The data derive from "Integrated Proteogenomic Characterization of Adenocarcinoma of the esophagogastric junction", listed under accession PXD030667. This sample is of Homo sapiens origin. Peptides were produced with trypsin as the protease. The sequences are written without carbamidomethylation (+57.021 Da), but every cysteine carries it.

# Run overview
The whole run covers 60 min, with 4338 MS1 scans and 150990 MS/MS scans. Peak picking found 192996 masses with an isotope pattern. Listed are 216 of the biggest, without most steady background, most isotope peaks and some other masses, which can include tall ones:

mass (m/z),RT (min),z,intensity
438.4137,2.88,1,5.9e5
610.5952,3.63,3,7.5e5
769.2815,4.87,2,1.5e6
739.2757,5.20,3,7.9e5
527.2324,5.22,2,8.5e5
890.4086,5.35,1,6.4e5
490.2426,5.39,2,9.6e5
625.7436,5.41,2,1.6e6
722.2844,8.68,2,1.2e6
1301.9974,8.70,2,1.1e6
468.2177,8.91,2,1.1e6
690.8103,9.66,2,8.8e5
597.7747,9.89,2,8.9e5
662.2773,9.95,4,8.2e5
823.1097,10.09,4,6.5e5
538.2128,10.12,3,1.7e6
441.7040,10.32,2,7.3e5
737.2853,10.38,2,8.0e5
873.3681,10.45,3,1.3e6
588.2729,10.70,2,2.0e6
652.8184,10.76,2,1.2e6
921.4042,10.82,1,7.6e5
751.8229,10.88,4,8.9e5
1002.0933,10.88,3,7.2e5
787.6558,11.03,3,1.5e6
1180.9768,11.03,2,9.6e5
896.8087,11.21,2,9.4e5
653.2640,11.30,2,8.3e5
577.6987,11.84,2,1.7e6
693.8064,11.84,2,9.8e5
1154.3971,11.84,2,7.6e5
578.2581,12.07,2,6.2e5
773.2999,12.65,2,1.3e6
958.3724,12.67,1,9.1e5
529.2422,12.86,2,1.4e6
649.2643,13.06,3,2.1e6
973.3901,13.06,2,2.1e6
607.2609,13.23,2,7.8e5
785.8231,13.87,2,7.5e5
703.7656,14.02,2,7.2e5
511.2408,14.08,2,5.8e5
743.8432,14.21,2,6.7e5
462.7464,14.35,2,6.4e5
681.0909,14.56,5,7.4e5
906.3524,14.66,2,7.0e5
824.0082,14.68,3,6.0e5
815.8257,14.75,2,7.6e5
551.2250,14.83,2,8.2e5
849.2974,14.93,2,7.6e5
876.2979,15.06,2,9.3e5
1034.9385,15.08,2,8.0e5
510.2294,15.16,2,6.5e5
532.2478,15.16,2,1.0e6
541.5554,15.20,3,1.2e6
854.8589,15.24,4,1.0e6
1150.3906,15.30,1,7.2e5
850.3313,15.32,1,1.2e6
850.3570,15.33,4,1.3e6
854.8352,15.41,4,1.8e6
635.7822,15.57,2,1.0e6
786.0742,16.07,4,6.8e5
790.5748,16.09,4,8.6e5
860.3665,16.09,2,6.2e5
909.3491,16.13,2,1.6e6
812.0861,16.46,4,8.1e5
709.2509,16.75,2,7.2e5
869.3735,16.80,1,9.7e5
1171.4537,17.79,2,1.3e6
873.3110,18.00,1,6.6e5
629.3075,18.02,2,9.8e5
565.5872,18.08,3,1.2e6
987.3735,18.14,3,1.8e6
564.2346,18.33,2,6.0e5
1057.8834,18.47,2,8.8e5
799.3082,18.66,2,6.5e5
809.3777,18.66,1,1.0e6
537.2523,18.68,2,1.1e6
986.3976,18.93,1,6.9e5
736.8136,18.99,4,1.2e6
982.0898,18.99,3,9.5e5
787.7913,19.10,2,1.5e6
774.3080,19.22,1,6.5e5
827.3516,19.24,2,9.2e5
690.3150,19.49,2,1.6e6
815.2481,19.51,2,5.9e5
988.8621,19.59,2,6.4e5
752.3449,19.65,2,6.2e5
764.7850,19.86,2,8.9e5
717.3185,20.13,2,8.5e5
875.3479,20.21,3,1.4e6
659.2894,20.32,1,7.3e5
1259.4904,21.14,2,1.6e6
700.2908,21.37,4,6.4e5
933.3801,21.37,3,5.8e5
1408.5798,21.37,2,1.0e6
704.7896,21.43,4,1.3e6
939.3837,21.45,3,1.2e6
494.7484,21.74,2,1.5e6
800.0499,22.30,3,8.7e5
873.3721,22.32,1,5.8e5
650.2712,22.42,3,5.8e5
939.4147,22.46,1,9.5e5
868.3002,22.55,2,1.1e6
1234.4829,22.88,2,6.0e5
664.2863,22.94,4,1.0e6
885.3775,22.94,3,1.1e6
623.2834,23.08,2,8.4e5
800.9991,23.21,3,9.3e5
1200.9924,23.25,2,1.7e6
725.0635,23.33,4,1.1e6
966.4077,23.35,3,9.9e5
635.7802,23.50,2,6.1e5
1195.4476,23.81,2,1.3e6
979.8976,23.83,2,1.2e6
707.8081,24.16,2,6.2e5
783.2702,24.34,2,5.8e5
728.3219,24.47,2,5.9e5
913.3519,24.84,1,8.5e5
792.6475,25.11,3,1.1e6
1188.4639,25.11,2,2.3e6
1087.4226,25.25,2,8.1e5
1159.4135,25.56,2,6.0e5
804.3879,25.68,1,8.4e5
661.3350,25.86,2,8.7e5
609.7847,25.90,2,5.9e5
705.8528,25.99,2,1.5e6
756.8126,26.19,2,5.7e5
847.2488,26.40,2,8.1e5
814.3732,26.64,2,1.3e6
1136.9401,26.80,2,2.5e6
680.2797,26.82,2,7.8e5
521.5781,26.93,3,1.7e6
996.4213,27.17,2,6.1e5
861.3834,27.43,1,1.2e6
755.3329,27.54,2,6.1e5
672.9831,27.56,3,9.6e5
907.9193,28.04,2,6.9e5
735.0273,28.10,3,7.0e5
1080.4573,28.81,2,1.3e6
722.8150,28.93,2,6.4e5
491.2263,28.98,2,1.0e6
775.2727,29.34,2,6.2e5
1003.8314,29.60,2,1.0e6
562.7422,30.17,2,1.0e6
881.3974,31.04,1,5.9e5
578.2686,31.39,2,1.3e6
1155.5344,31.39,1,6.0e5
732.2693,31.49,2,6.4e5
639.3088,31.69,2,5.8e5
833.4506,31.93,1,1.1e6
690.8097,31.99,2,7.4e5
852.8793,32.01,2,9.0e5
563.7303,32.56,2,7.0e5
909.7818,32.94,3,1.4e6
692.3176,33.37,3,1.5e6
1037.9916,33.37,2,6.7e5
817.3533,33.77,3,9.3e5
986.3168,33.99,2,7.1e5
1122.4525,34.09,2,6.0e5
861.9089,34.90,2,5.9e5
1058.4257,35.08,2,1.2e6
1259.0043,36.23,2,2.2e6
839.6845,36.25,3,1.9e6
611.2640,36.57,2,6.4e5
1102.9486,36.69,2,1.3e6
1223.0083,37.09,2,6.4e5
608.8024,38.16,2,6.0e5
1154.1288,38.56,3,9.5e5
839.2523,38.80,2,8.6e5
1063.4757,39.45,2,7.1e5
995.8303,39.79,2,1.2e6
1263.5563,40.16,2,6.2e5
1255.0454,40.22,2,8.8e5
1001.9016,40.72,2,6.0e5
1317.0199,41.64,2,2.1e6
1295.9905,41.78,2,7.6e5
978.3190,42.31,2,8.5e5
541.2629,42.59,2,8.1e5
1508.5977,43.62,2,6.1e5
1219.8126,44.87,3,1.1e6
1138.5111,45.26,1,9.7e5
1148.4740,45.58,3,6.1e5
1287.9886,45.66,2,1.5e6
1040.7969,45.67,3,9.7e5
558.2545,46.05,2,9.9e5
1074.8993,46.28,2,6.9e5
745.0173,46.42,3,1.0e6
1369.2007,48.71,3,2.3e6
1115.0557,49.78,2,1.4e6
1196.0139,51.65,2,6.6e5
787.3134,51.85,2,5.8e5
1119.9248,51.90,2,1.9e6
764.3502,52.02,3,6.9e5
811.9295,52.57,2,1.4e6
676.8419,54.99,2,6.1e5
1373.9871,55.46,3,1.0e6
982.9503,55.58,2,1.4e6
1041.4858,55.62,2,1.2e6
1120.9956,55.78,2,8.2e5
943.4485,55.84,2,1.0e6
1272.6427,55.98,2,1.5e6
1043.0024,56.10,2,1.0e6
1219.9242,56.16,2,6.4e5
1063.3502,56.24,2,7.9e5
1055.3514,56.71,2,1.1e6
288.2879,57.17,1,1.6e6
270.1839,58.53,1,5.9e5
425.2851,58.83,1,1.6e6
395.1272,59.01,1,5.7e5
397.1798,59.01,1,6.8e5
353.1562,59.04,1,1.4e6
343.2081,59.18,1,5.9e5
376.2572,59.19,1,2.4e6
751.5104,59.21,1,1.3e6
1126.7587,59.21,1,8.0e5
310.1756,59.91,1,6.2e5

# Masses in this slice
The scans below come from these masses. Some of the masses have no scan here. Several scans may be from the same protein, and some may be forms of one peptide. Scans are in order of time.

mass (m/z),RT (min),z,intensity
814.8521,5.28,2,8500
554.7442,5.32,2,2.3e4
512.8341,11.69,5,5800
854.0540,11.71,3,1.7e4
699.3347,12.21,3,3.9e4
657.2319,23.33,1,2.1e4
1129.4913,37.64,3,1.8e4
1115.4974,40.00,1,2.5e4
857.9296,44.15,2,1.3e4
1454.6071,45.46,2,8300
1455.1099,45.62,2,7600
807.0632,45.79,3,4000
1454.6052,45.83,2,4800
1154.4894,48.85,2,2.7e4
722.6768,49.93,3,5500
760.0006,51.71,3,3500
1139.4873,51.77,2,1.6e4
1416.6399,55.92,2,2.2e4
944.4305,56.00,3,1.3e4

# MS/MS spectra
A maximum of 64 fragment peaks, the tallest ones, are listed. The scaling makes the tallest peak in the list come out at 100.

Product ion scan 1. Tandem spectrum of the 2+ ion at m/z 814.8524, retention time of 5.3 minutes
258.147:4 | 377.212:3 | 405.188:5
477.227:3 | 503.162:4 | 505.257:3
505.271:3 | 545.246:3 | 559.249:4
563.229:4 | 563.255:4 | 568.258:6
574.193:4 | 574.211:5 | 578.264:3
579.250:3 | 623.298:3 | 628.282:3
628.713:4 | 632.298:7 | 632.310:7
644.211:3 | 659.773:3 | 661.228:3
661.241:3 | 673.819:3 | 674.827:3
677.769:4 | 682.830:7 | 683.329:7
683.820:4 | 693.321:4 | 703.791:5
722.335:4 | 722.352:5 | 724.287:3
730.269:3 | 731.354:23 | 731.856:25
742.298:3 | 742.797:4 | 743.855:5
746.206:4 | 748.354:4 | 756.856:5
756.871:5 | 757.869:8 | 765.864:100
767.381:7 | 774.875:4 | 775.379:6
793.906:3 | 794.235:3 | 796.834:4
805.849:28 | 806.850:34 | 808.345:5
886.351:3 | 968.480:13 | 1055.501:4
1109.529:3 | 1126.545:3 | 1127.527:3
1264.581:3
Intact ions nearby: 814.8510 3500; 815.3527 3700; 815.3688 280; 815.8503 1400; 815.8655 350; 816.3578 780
Peptide call: S[Phospho]PTHASPQHTQTEK
Certainty: 0.98
Alternative assignments: none found
Fragment ions: {"505.26": "y4", "968.48": "y8", "1055.50": "y9", "1126.55": "y10", "632.31": "y11++", "682.83": "y12++", "731.35": "y13++", "503.16": "b4", "574.21": "b5", "661.23": "b6", "886.35": "b8", "258.15": "y2-H2O", "1109.53": "y10-NH3", "623.30": "y11-H2O++", "673.82": "y12-H2O++", "722.35": "y13-H2O++", "405.19": "b4-H3PO4", "563.26": "b6-H3PO4", "628.28": "b12-H3PO4++", "765.86": "parent-H3PO4++", "805.85": "parent-H2O++", "683.33": "y12++ isotope", "731.86": "y13++ isotope"}

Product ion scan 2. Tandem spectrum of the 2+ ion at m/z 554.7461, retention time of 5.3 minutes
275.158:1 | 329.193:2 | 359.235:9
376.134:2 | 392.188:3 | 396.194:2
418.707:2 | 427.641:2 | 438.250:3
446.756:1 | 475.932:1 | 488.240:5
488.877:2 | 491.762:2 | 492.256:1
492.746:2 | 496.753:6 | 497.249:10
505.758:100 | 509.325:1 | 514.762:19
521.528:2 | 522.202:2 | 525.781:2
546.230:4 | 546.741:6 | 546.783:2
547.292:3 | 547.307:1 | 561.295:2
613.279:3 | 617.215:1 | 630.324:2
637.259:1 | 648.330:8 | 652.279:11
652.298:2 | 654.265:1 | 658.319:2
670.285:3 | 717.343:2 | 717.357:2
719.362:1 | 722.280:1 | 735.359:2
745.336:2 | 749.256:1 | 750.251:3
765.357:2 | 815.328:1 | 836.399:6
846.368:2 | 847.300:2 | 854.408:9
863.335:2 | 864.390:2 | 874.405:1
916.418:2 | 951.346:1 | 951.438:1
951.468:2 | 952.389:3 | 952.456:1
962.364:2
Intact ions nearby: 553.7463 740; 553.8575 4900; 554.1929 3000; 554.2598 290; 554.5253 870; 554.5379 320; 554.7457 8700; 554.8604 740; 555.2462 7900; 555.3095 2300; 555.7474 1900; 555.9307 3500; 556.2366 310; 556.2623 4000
Peptide call: RHS[Phospho]SSDLAR
Certainty: 0.95
Alternative assignments: RHSS[Phospho]SDLAR [0.05]
Fragment ions (top candidate): {"359.24": "y3", "561.30": "y5", "648.33": "y6", "815.33": "y7", "952.39": "y8", "750.25": "b6", "863.34": "b7", "630.32": "y6-H2O", "717.36": "y7-H3PO4", "854.41": "y8-H3PO4", "617.22": "b5-H2O", "652.28": "b6-H3PO4", "765.36": "b7-H3PO4", "836.40": "b8-H3PO4", "418.71": "b8-H3PO4++", "505.76": "parent-H3PO4++", "546.23": "parent-NH3++"}

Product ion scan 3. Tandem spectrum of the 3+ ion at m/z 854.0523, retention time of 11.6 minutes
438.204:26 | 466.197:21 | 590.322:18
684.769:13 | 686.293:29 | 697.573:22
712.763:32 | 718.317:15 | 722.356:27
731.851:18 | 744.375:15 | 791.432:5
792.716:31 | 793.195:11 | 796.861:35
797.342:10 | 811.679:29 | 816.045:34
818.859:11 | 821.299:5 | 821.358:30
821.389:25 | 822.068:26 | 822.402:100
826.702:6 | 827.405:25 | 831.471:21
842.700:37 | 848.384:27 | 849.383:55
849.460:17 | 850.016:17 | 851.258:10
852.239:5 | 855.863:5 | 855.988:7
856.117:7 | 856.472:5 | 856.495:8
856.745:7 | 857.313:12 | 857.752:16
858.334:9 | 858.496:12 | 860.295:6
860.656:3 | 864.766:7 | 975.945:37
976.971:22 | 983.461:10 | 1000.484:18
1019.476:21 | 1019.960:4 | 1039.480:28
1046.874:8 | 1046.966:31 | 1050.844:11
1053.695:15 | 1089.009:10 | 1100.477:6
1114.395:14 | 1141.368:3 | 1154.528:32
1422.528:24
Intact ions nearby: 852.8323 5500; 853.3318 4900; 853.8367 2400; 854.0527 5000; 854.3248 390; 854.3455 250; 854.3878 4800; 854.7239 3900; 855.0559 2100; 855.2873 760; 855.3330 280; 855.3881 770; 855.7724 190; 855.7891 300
Peptide call: DHNVGSPPKSPTHAS[Phospho]PQHTQTEK
Certainty: 0.40
Alternative assignments: DHNVGSPPKSPTHASPQHT[Phospho]QTEK [0.10]; DHNVGSPPKSPTHASPQHTQT[Phospho]EK [0.05]
Fragment ions (top candidate): {"975.95": "y17++", "1154.53": "y21++", "466.20": "b4", "1019.48": "b10", "1089.01": "y20-NH3++", "438.20": "a4", "821.39": "parent-H3PO4+++", "848.38": "parent-NH3+++"}

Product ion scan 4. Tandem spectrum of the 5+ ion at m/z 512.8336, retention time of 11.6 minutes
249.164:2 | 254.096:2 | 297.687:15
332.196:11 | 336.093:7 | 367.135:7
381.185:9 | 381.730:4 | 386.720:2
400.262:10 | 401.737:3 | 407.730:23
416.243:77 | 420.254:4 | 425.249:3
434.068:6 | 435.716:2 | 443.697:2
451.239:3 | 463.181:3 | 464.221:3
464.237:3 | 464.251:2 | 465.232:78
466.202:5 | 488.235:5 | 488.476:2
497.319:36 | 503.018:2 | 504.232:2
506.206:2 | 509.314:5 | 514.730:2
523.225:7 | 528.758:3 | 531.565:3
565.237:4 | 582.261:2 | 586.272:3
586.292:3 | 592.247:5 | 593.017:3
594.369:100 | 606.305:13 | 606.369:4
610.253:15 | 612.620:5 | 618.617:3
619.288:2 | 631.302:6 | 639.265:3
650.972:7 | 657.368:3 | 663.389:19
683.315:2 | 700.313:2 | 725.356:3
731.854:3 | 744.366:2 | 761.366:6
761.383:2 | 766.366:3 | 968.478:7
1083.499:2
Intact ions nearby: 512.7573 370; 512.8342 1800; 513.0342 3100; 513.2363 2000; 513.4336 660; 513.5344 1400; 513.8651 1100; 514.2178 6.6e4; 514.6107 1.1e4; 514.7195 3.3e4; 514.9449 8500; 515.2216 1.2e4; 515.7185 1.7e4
Peptide call: DHNVGSPPKSPTHAS[Phospho]PQHTQTEK
Certainty: 0.60
Alternative assignments: DHNVGSPPKS[Phospho]PTHASPQHTQTEK [0.25]
Fragment ions (top candidate): {"606.31": "y5", "968.48": "y8", "586.27": "y15+++", "618.62": "y16+++", "650.97": "y17+++", "367.14": "b3", "466.20": "b4", "523.23": "b5", "610.25": "b6", "531.57": "b15+++", "488.24": "y4-NH3", "725.36": "y6-H2O", "592.25": "b6-H2O", "582.26": "a6"}

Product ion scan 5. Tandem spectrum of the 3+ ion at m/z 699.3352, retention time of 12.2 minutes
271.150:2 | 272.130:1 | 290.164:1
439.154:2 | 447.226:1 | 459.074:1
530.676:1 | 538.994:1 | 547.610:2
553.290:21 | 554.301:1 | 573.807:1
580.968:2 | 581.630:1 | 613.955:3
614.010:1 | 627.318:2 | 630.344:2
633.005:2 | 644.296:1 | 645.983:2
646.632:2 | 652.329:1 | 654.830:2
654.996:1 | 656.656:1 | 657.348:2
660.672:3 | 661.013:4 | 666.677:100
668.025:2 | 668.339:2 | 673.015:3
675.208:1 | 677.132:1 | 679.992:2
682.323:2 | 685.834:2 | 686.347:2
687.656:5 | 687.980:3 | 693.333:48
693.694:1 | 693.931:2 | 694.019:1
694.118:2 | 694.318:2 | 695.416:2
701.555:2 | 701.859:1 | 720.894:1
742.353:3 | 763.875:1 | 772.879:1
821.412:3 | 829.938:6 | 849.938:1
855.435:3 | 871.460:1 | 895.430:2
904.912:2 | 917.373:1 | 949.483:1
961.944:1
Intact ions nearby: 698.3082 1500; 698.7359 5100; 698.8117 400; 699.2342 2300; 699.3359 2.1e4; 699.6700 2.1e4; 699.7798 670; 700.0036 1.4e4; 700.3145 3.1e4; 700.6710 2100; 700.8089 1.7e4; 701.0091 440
Peptide call: EKT[Phospho]PPRPQGQRPEPENR
Certainty: 0.60
Alternative assignments: none found
Fragment ions: {"644.30": "y5", "553.29": "y14+++", "439.15": "b3", "271.15": "y2-H2O", "272.13": "y2-NH3", "855.44": "b15-H3PO4++", "895.43": "b15-H2O++", "666.68": "parent-H3PO4+++", "693.33": "parent-H2O+++"}

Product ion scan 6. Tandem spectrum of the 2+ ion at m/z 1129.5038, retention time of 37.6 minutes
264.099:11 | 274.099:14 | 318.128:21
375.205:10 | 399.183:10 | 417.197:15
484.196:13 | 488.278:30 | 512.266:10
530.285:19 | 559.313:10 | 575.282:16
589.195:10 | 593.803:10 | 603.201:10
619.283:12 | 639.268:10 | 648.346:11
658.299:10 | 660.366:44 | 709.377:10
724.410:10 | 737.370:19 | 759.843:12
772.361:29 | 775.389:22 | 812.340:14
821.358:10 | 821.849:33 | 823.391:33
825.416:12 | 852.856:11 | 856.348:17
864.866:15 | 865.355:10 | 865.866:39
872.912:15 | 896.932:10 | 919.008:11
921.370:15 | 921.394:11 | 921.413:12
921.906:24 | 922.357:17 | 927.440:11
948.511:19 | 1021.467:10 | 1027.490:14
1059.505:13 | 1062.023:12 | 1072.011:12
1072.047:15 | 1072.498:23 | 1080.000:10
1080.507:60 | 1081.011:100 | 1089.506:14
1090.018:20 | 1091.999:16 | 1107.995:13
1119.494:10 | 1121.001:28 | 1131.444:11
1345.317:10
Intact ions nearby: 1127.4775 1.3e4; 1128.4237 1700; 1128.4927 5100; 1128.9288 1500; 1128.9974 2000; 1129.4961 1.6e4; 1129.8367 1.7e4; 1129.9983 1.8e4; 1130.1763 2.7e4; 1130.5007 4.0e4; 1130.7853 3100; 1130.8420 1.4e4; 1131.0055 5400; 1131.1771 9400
Peptide call: DTTVISHS[Phospho]PNTSYDTALEAR
Certainty: 0.98
Alternative assignments: none found
Fragment ions: {"375.21": "y3", "488.28": "y4", "559.31": "y5", "660.37": "y6", "775.39": "y7", "821.36": "y14++", "864.87": "y15++", "921.41": "y16++", "1021.47": "y18++", "318.13": "b3", "417.20": "b4", "530.29": "b5", "921.37": "b8", "772.36": "y14-H3PO4++", "812.34": "y14-H2O++", "856.35": "y15-NH3++", "399.18": "b4-H2O", "512.27": "b5-H2O", "823.39": "b8-H3PO4", "1080.51": "parent-H3PO4++", "1121.00": "parent-NH3++", "1081.01": "parent-H3PO4++ isotope"}

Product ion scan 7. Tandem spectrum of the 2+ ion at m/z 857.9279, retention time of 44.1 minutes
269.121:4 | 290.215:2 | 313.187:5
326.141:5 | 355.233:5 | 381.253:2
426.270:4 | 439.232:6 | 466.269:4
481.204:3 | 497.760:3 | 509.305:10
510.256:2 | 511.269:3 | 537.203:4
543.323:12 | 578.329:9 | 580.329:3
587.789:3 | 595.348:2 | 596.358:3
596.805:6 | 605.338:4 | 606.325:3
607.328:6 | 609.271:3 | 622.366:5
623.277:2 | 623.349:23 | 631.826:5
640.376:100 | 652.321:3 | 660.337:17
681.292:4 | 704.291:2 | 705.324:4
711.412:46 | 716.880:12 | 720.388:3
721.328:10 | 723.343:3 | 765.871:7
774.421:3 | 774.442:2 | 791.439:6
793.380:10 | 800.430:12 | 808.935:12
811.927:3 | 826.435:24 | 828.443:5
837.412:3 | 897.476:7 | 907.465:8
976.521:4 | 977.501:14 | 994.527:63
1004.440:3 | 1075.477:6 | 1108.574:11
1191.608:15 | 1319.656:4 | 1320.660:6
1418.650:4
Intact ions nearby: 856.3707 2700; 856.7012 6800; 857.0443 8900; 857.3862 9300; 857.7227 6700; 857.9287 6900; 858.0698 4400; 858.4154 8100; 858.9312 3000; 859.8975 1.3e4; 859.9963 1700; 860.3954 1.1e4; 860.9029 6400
Peptide call: ALIGAT[Phospho]NPADAPPGTIR
Certainty: 0.99
Alternative assignments: none found
Fragment ions: {"543.32": "y5", "640.38": "y6", "711.41": "y7", "826.44": "y8", "897.48": "y9", "994.53": "y10", "1108.57": "y11", "765.87": "y15++", "355.23": "b4", "426.27": "b5", "721.33": "b7", "1004.44": "b10", "1075.48": "b11", "622.37": "y6-H2O", "976.52": "y10-H2O", "1191.61": "y12-H3PO4", "631.83": "y13-H3PO4++", "1319.66": "y14-H3PO4", "660.34": "y14-H3PO4++", "716.88": "y15-H3PO4++", "509.31": "b6-H3PO4", "623.35": "b7-H3PO4", "791.44": "b9-H3PO4", "977.50": "b11-H3PO4", "808.94": "parent-H3PO4++"}

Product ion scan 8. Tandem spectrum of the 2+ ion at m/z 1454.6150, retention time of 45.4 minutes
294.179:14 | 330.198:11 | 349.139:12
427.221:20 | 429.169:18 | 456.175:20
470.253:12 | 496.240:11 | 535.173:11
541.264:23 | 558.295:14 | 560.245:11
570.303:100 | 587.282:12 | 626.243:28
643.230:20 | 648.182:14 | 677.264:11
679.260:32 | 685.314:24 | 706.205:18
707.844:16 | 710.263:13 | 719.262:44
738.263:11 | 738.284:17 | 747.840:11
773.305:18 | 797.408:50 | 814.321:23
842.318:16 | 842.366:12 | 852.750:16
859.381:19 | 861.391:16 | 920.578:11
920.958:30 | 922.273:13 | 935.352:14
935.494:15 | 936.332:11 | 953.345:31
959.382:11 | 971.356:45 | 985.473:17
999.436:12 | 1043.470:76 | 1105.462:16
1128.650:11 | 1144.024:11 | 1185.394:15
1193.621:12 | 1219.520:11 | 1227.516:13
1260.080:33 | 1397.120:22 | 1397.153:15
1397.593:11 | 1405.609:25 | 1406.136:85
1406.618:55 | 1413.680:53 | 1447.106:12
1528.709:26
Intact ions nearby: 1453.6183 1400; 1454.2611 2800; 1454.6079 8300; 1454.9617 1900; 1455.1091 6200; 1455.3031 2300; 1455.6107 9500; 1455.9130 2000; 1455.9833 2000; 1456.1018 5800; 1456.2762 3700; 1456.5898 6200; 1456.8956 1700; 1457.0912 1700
Peptide call: EYYSTES[Phospho]EPLTN[Deamidated]GGQKPSSSDTFFR
Certainty: 0.90
Alternative assignments: none found
Fragment ions: {"570.30": "y4", "859.38": "y7", "1043.47": "y9", "1413.68": "y13", "1528.71": "y14", "456.18": "b3", "773.31": "b6", "842.37": "y7-NH3", "626.24": "b5-H2O", "842.32": "b7-H3PO4", "922.27": "b7-H2O", "971.36": "b8-H3PO4", "1397.59": "b12-H3PO4", "1405.61": "parent-H3PO4++", "427.22": "int(PLTN[Deamidated])", "541.26": "int(PLTN[Deamidated]GG)"}

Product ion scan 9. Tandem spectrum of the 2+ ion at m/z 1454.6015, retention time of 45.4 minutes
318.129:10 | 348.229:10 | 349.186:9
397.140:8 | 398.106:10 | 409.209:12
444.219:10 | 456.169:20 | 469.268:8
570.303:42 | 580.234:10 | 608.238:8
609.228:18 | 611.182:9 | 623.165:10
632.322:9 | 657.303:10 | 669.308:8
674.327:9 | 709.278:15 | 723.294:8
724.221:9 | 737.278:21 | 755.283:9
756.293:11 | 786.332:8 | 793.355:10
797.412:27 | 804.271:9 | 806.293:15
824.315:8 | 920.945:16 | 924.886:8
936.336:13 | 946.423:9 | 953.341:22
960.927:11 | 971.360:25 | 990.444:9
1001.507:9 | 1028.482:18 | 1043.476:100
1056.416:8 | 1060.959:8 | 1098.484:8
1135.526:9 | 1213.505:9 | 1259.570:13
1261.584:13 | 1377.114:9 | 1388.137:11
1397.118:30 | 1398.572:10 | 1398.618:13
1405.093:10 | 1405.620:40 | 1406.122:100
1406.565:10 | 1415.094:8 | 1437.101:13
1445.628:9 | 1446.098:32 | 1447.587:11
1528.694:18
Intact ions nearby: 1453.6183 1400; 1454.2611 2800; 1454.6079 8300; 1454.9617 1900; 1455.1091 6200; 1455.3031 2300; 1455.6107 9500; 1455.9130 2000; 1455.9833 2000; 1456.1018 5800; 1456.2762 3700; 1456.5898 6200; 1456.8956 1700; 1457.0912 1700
The same precursor as scan 8 and at about the same time. A modification may sit on another residue here, which would move the fragments between the two sites. The peaks in common include scan 8's b3, y4, y9 and y14.
Peptide call: EYYS[Phospho]TESEPLTN[Deamidated]GGQKPSSSDTFFR
Certainty: 0.80
Alternative assignments: EYYS[Phospho]TESEPLTNGGQ[Deamidated]KPSSSDTFFR [0.10]
Fragment ions (top candidate): {"570.30": "y4", "946.42": "y8", "1043.48": "y9", "1528.69": "y14", "1028.48": "y19++", "456.17": "b3", "623.17": "b4", "724.22": "b5", "1259.57": "y23-H3PO4++", "755.28": "b6-H3PO4", "971.36": "b8-H3PO4", "1405.62": "parent-H3PO4++", "1446.10": "parent-NH3++", "318.13": "int(TES)", "1406.12": "parent-H3PO4++ isotope"}

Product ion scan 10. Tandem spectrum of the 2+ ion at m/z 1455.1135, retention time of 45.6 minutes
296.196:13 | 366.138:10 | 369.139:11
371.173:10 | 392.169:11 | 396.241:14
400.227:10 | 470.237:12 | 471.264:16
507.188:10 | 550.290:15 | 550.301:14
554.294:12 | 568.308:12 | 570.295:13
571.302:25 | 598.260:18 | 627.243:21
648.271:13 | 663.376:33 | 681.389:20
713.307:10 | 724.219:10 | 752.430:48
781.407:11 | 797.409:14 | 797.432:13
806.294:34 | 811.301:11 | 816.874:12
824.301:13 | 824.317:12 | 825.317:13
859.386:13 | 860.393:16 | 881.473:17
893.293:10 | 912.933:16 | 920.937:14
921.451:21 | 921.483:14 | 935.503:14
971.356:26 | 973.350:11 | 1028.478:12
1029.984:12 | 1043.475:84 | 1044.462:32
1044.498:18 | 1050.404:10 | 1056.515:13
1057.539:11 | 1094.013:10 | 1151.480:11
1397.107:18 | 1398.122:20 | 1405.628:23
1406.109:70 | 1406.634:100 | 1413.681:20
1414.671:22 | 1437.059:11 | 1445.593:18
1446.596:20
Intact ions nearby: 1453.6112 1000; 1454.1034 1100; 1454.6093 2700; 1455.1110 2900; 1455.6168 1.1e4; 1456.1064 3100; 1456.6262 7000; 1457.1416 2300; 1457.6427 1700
Peptide call: EYY[Phospho]STESEPLTN[Deamidated]GGQKPSSSDTFFR as its M+1 isotope
Certainty: 0.25
Alternative assignments: EYYS[Phospho]TESEPLTNGGQKPSSSDTFFR as its M+2 isotope [0.15]; EYYST[Phospho]ESEPLTNGGQKPSSSDTFFR as its M+2 isotope [0.10]; EYYSTES[Phospho]EPLTNGGQKPSSSDTFFR as its M+2 isotope [0.10]
Fragment ions (top candidate): {"570.30": "y4", "859.39": "y7", "1043.48": "y9", "1413.68": "y13", "1028.48": "y19++", "724.22": "b5", "1405.63": "parent-H3PO4++", "1445.59": "parent-H2O++", "571.30": "y4 isotope", "860.39": "y7 isotope"}

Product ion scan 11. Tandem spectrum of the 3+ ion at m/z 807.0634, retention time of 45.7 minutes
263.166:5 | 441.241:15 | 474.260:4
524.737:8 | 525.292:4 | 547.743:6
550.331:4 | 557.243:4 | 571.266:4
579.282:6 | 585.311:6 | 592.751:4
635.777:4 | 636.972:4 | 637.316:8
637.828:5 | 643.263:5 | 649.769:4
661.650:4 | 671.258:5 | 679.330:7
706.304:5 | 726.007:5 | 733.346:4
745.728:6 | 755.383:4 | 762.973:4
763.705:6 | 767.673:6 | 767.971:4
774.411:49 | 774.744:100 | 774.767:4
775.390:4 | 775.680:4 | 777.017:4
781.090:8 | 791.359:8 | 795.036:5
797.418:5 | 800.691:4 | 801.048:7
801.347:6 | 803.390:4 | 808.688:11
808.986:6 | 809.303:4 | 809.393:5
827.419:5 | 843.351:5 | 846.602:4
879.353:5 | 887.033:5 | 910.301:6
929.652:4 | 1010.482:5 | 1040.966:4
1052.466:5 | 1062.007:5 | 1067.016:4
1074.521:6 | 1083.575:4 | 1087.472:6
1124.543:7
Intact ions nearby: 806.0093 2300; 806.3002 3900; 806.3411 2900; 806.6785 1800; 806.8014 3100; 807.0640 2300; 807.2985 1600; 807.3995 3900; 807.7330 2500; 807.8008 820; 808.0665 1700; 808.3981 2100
Peptide call: RPLSIQDSFVEVS[Phospho]PVCPRPR
Certainty: 0.80
Alternative assignments: RPLS[Phospho]IQDSFVEVSPVCPRPR [0.05]
Fragment ions (top candidate): {"263.17": "y4++", "441.24": "y7++", "524.74": "y8++", "1074.52": "b18++", "525.29": "y9-H3PO4++", "679.33": "y11-H2O++", "550.33": "b5-NH3", "809.39": "b14-H2O++", "774.41": "parent-H3PO4+++", "774.74": "parent-H3PO4+++ isotope"}

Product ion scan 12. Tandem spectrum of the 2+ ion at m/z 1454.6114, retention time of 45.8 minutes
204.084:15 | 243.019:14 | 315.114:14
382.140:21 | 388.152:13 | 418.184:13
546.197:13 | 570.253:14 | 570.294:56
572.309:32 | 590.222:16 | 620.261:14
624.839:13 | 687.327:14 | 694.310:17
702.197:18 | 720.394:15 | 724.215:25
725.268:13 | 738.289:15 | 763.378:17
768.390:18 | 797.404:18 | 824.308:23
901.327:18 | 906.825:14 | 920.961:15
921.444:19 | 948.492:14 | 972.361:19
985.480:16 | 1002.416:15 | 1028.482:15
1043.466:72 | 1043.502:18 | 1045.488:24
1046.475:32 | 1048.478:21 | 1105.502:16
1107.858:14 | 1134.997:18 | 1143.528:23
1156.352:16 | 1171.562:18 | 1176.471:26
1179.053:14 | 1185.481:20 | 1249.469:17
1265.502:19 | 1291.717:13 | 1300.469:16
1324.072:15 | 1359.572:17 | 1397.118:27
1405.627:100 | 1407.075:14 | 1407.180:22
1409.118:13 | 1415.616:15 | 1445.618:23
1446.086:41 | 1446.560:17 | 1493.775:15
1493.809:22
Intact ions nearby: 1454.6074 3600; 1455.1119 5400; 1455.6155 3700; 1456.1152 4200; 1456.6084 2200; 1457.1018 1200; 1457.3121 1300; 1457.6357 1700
Peptide call: EY[Phospho]YSTESEPLTN[Deamidated]GGQKPSSSDTFFR
Certainty: 0.40
Alternative assignments: EYYSTESEPLT[Phospho]NGGQKPSSSDTFFR as its M+1 isotope [0.05]; EY[Phospho]YSTESEPLTNGGQ[Deamidated]KPSSSDTFFR [0.05]
Fragment ions (top candidate): {"570.29": "y4", "1043.47": "y9", "1171.56": "y10", "1028.48": "y19++", "1143.53": "y21++", "724.22": "b5", "1135.00": "y21-NH3++", "1405.63": "parent-H3PO4++", "1445.62": "parent-H2O++", "1446.09": "parent-NH3++"}

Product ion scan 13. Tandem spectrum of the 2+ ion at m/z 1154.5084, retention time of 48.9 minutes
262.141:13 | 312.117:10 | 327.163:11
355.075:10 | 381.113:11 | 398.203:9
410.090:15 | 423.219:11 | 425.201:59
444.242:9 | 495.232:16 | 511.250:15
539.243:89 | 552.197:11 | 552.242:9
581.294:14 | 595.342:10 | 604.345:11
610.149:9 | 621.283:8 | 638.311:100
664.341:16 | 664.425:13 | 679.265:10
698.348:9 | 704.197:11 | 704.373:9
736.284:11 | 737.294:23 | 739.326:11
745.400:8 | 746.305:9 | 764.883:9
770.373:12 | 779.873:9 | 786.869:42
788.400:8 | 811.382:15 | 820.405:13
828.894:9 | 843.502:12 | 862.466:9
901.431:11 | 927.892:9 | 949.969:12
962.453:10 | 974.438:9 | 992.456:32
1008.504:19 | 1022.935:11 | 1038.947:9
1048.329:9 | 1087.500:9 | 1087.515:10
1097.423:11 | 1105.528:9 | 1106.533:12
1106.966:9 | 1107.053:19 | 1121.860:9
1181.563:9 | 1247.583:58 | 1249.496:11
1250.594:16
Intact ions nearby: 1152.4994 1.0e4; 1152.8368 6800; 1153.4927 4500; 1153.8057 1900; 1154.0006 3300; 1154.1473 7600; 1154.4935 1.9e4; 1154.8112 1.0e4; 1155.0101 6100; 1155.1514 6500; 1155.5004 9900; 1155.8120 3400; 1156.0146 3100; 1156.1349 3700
Peptide call: [Acetyl]-S[Phospho]AELNVPIDPSAPACPEPGHK
Certainty: 0.90
Alternative assignments: none found
Fragment ions: {"664.34": "y6", "992.46": "y9", "1247.58": "y12", "786.87": "y15++", "949.97": "y18++", "410.09": "b3", "736.28": "b6", "974.44": "y9-H2O", "312.12": "b3-H3PO4", "425.20": "b4-H3PO4", "539.24": "b5-H3PO4", "638.31": "b6-H3PO4", "1105.53": "parent-H3PO4++", "327.16": "int(SAPA)", "423.22": "int(PIDP)"}

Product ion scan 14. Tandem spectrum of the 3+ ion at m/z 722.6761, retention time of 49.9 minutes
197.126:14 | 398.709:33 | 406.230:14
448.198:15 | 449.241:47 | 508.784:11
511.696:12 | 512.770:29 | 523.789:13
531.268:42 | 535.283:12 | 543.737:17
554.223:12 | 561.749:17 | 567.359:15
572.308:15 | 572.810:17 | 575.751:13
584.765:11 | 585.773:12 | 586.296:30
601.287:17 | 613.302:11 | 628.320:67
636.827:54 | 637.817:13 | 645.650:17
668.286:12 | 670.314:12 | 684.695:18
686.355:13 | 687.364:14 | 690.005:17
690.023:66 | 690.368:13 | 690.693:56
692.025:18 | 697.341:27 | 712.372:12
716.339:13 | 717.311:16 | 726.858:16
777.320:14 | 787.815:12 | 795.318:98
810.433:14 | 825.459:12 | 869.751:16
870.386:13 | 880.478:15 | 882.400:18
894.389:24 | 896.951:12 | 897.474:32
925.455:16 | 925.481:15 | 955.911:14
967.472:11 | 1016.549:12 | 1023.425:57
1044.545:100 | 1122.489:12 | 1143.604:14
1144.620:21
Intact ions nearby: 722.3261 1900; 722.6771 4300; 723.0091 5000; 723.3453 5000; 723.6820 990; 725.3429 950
Peptide call: RPLSIQDSFVEVS[Phospho]PVCPR
Certainty: 0.99
Alternative assignments: none found
Fragment ions: {"531.27": "y4", "628.32": "y5", "795.32": "y6", "894.39": "y7", "1023.43": "y8", "1122.49": "y9", "561.75": "y9++", "567.36": "b5", "810.43": "b7", "897.47": "b8", "449.24": "b8++", "1044.55": "b9", "1143.60": "b10", "572.31": "b10++", "636.83": "b11++", "686.36": "b12++", "697.34": "y6-H3PO4", "398.71": "y7-H3PO4++", "925.46": "y8-H3PO4", "512.77": "y9-H3PO4++", "586.30": "y10-H3PO4++", "1016.55": "a9", "690.02": "parent-H3PO4+++", "197.13": "int(PV)", "572.81": "b10++ isotope"}

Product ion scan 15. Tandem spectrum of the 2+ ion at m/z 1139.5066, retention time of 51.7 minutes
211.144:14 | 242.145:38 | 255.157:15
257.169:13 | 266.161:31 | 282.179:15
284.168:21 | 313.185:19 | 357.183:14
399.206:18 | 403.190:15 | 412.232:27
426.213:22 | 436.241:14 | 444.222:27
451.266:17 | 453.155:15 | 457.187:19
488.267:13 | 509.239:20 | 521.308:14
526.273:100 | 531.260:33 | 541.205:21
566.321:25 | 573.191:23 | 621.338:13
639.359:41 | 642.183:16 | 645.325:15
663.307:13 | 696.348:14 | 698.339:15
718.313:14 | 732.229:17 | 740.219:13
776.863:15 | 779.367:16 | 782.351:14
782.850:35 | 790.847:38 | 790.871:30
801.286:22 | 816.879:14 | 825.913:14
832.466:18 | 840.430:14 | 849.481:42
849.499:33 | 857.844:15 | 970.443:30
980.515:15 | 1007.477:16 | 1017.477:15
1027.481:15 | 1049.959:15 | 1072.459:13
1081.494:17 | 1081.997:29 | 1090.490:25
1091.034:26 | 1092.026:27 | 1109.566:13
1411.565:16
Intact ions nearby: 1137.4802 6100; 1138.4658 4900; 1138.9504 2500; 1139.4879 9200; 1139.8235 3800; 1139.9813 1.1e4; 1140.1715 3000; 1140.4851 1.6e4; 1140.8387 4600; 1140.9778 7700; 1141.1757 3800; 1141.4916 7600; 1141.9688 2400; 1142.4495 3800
Peptide call: QLMASPS[Phospho]QDMEMPLINQHK
Certainty: 0.95
Alternative assignments: none found
Fragment ions: {"284.17": "y2", "412.23": "y3", "526.27": "y4", "639.36": "y5", "849.50": "y7", "980.52": "y8", "1109.57": "y9", "242.15": "b2", "444.22": "b4", "531.26": "b5", "266.16": "y2-H2O", "509.24": "y4-NH3", "832.47": "y7-NH3", "776.86": "y13-H3PO4++", "426.21": "b4-H2O", "1017.48": "b18-H3PO4++"}

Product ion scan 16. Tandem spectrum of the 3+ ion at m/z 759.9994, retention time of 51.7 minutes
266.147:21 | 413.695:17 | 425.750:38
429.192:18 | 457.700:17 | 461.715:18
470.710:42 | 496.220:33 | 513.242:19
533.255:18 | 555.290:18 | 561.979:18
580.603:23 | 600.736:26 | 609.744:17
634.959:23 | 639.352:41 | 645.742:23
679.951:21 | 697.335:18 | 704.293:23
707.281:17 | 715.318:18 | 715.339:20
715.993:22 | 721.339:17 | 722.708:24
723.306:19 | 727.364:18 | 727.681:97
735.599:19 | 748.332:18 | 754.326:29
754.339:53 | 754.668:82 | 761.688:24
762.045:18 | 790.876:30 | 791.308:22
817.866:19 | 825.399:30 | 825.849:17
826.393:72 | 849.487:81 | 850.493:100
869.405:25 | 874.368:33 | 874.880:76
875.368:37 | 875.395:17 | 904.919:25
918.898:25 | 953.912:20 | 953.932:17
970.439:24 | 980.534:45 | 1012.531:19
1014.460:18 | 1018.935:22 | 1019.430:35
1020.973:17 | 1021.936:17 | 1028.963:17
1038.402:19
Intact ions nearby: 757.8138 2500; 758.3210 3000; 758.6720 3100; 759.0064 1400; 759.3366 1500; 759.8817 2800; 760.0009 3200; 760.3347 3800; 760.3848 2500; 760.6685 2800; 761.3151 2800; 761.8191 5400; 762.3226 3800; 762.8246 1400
Same neutral mass as scan 15, in a different charge state and at about the same time. A modification may sit on another residue here, which would move the fragments between the two sites. The peaks in common include scan 15's y5, y7 and y8.
Peptide call: QLMAS[Phospho]PSQDMEMPLINQHK
Certainty: 0.55
Alternative assignments: QLMASPS[Phospho]QDMEMPLINQHK [0.45]
Fragment ions (top candidate): {"639.35": "y5", "849.49": "y7", "980.53": "y8", "555.29": "y9++", "1018.94": "y17++", "1038.40": "b9", "513.24": "b5-H3PO4", "697.34": "b7-H3PO4", "825.40": "b8-H3PO4", "754.33": "parent-NH3+++", "1019.43": "y17++ isotope"}

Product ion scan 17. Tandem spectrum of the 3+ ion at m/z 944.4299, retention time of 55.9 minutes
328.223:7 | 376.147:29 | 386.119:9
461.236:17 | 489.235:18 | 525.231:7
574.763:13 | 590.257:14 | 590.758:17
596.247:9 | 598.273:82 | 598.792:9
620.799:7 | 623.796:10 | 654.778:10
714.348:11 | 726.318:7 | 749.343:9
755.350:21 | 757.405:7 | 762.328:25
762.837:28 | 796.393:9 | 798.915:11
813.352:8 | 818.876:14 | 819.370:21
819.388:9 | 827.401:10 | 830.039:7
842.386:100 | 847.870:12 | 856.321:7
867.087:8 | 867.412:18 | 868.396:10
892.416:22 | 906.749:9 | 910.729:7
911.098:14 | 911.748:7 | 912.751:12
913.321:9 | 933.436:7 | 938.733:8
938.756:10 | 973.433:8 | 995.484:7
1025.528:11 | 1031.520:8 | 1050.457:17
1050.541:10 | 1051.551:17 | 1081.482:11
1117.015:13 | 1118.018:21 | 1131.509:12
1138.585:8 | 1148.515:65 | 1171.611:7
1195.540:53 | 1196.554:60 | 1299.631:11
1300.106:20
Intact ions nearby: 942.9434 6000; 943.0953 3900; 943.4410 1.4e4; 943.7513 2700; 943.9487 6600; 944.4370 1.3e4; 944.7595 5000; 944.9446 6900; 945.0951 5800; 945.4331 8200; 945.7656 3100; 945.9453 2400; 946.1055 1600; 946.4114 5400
Peptide call: SPVSESVS[Phospho]PVVPDYLPTEN[Deamidated]GDFLSSK
Certainty: 0.60
Alternative assignments: none found
Fragment ions: {"868.40": "y8", "1195.54": "y11", "598.27": "y11++", "842.39": "y15++", "1148.52": "b11", "755.35": "b8-H3PO4", "1050.54": "b11-H3PO4", "938.76": "parent-NH3+++", "376.15": "int(PDY)", "489.24": "int(PDYL)", "1196.55": "y11 isotope"}

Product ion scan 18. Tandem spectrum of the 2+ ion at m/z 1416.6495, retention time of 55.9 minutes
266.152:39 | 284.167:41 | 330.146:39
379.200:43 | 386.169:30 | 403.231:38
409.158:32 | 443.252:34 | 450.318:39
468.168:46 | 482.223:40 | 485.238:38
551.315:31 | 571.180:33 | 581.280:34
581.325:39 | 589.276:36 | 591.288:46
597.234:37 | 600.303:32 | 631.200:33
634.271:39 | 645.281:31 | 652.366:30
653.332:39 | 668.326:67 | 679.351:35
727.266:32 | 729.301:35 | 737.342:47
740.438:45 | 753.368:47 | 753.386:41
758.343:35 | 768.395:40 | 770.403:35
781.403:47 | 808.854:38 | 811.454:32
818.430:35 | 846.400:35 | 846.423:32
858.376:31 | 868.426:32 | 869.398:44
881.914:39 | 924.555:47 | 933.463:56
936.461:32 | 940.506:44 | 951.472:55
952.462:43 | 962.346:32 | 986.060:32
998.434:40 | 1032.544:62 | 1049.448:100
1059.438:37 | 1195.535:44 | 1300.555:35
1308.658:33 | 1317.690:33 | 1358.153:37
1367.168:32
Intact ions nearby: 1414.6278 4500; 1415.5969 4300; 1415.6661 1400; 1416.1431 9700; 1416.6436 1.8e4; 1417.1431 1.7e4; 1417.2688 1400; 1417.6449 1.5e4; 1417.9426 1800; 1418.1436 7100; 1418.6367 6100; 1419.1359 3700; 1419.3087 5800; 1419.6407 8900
Peptide call: S[Phospho]PVSESVSPVVPDYLPTENGDFLSSK as its M+2 isotope
Certainty: 0.30
Alternative assignments: SPVSESVS[Phospho]PVVPDYLPTEN[Deamidated]GDFLSSK as its M+1 isotope [0.25]
Fragment ions (top candidate): {"581.33": "y5", "753.39": "y7", "1049.45": "b10", "266.15": "b3-H3PO4", "482.22": "b5-H3PO4", "668.33": "b7-H3PO4", "951.47": "b10-H3PO4"}

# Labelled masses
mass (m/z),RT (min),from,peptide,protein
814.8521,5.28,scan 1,S[Phospho]PTHASPQHTQTEK,BLTP3B
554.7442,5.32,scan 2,RHS[Phospho]SSDLAR (site uncertain),ARAP3
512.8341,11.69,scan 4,DHNVGSPPKSPTHAS[Phospho]PQHTQTEK (site uncertain),BLTP3B
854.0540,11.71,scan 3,DHNVGSPPKSPTHAS[Phospho]PQHTQTEK (only a guess),"BLTP3B, if the peptide is right"
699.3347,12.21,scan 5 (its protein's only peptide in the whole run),EKT[Phospho]PPRPQGQRPEPENR (uncertain),"RNF185, if the peptide is right (rests on one peptide)"
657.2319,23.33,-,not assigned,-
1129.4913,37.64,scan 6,DTTVISHS[Phospho]PNTSYDTALEAR,AMOT
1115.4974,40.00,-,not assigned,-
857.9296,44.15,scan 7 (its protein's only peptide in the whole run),ALIGAT[Phospho]NPADAPPGTIR,NME3 (rests on one peptide)
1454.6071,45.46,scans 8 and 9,EYYSTES[Phospho]EPLTN[Deamidated]GGQKPSSSDTFFR,BLTP3B
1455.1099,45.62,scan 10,EYY[Phospho]STESEPLTN[Deamidated]GGQKPSSSDTFFR as its M+1 isotope (only a guess),"BLTP3B, if the peptide is right"
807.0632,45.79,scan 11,RPLSIQDSFVEVS[Phospho]PVCPRPR (site uncertain),SEMA4B
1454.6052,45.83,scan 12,EY[Phospho]YSTESEPLTN[Deamidated]GGQKPSSSDTFFR (only a guess),"BLTP3B, if the peptide is right"
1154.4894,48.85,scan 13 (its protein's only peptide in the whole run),[Acetyl]-S[Phospho]AELNVPIDPSAPACPEPGHK,ORAI2 (rests on one peptide)
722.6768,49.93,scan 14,RPLSIQDSFVEVS[Phospho]PVCPR,SEMA4B
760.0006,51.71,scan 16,QLMAS[Phospho]PSQDMEMPLINQHK (site uncertain),ROR2
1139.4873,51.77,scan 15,QLMASPS[Phospho]QDMEMPLINQHK,ROR2
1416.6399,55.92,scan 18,S[Phospho]PVSESVSPVVPDYLPTENGDFLSSK as its M+2 isotope (only a guess),"BLTP3B, if the peptide is right"
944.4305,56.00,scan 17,SPVSESVS[Phospho]PVVPDYLPTEN[Deamidated]GDFLSSK (uncertain),"BLTP3B, if the peptide is right"

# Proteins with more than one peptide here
- Scans 1, 4, 8 and 9: 3 peptides of Bridge-like lipid transfer protein family member 3B (BLTP3B, A0JNW5). These scans cover residues 409-431 and 771-795 of its 1464 residues. Scans 3, 10, 12, 17 and 18 may belong here too.
- Scans 11 and 14: 2 peptides of Semaphorin-4B (SEMA4B, Q9NPR2). These scans cover residues 806-825 of its 837 residues.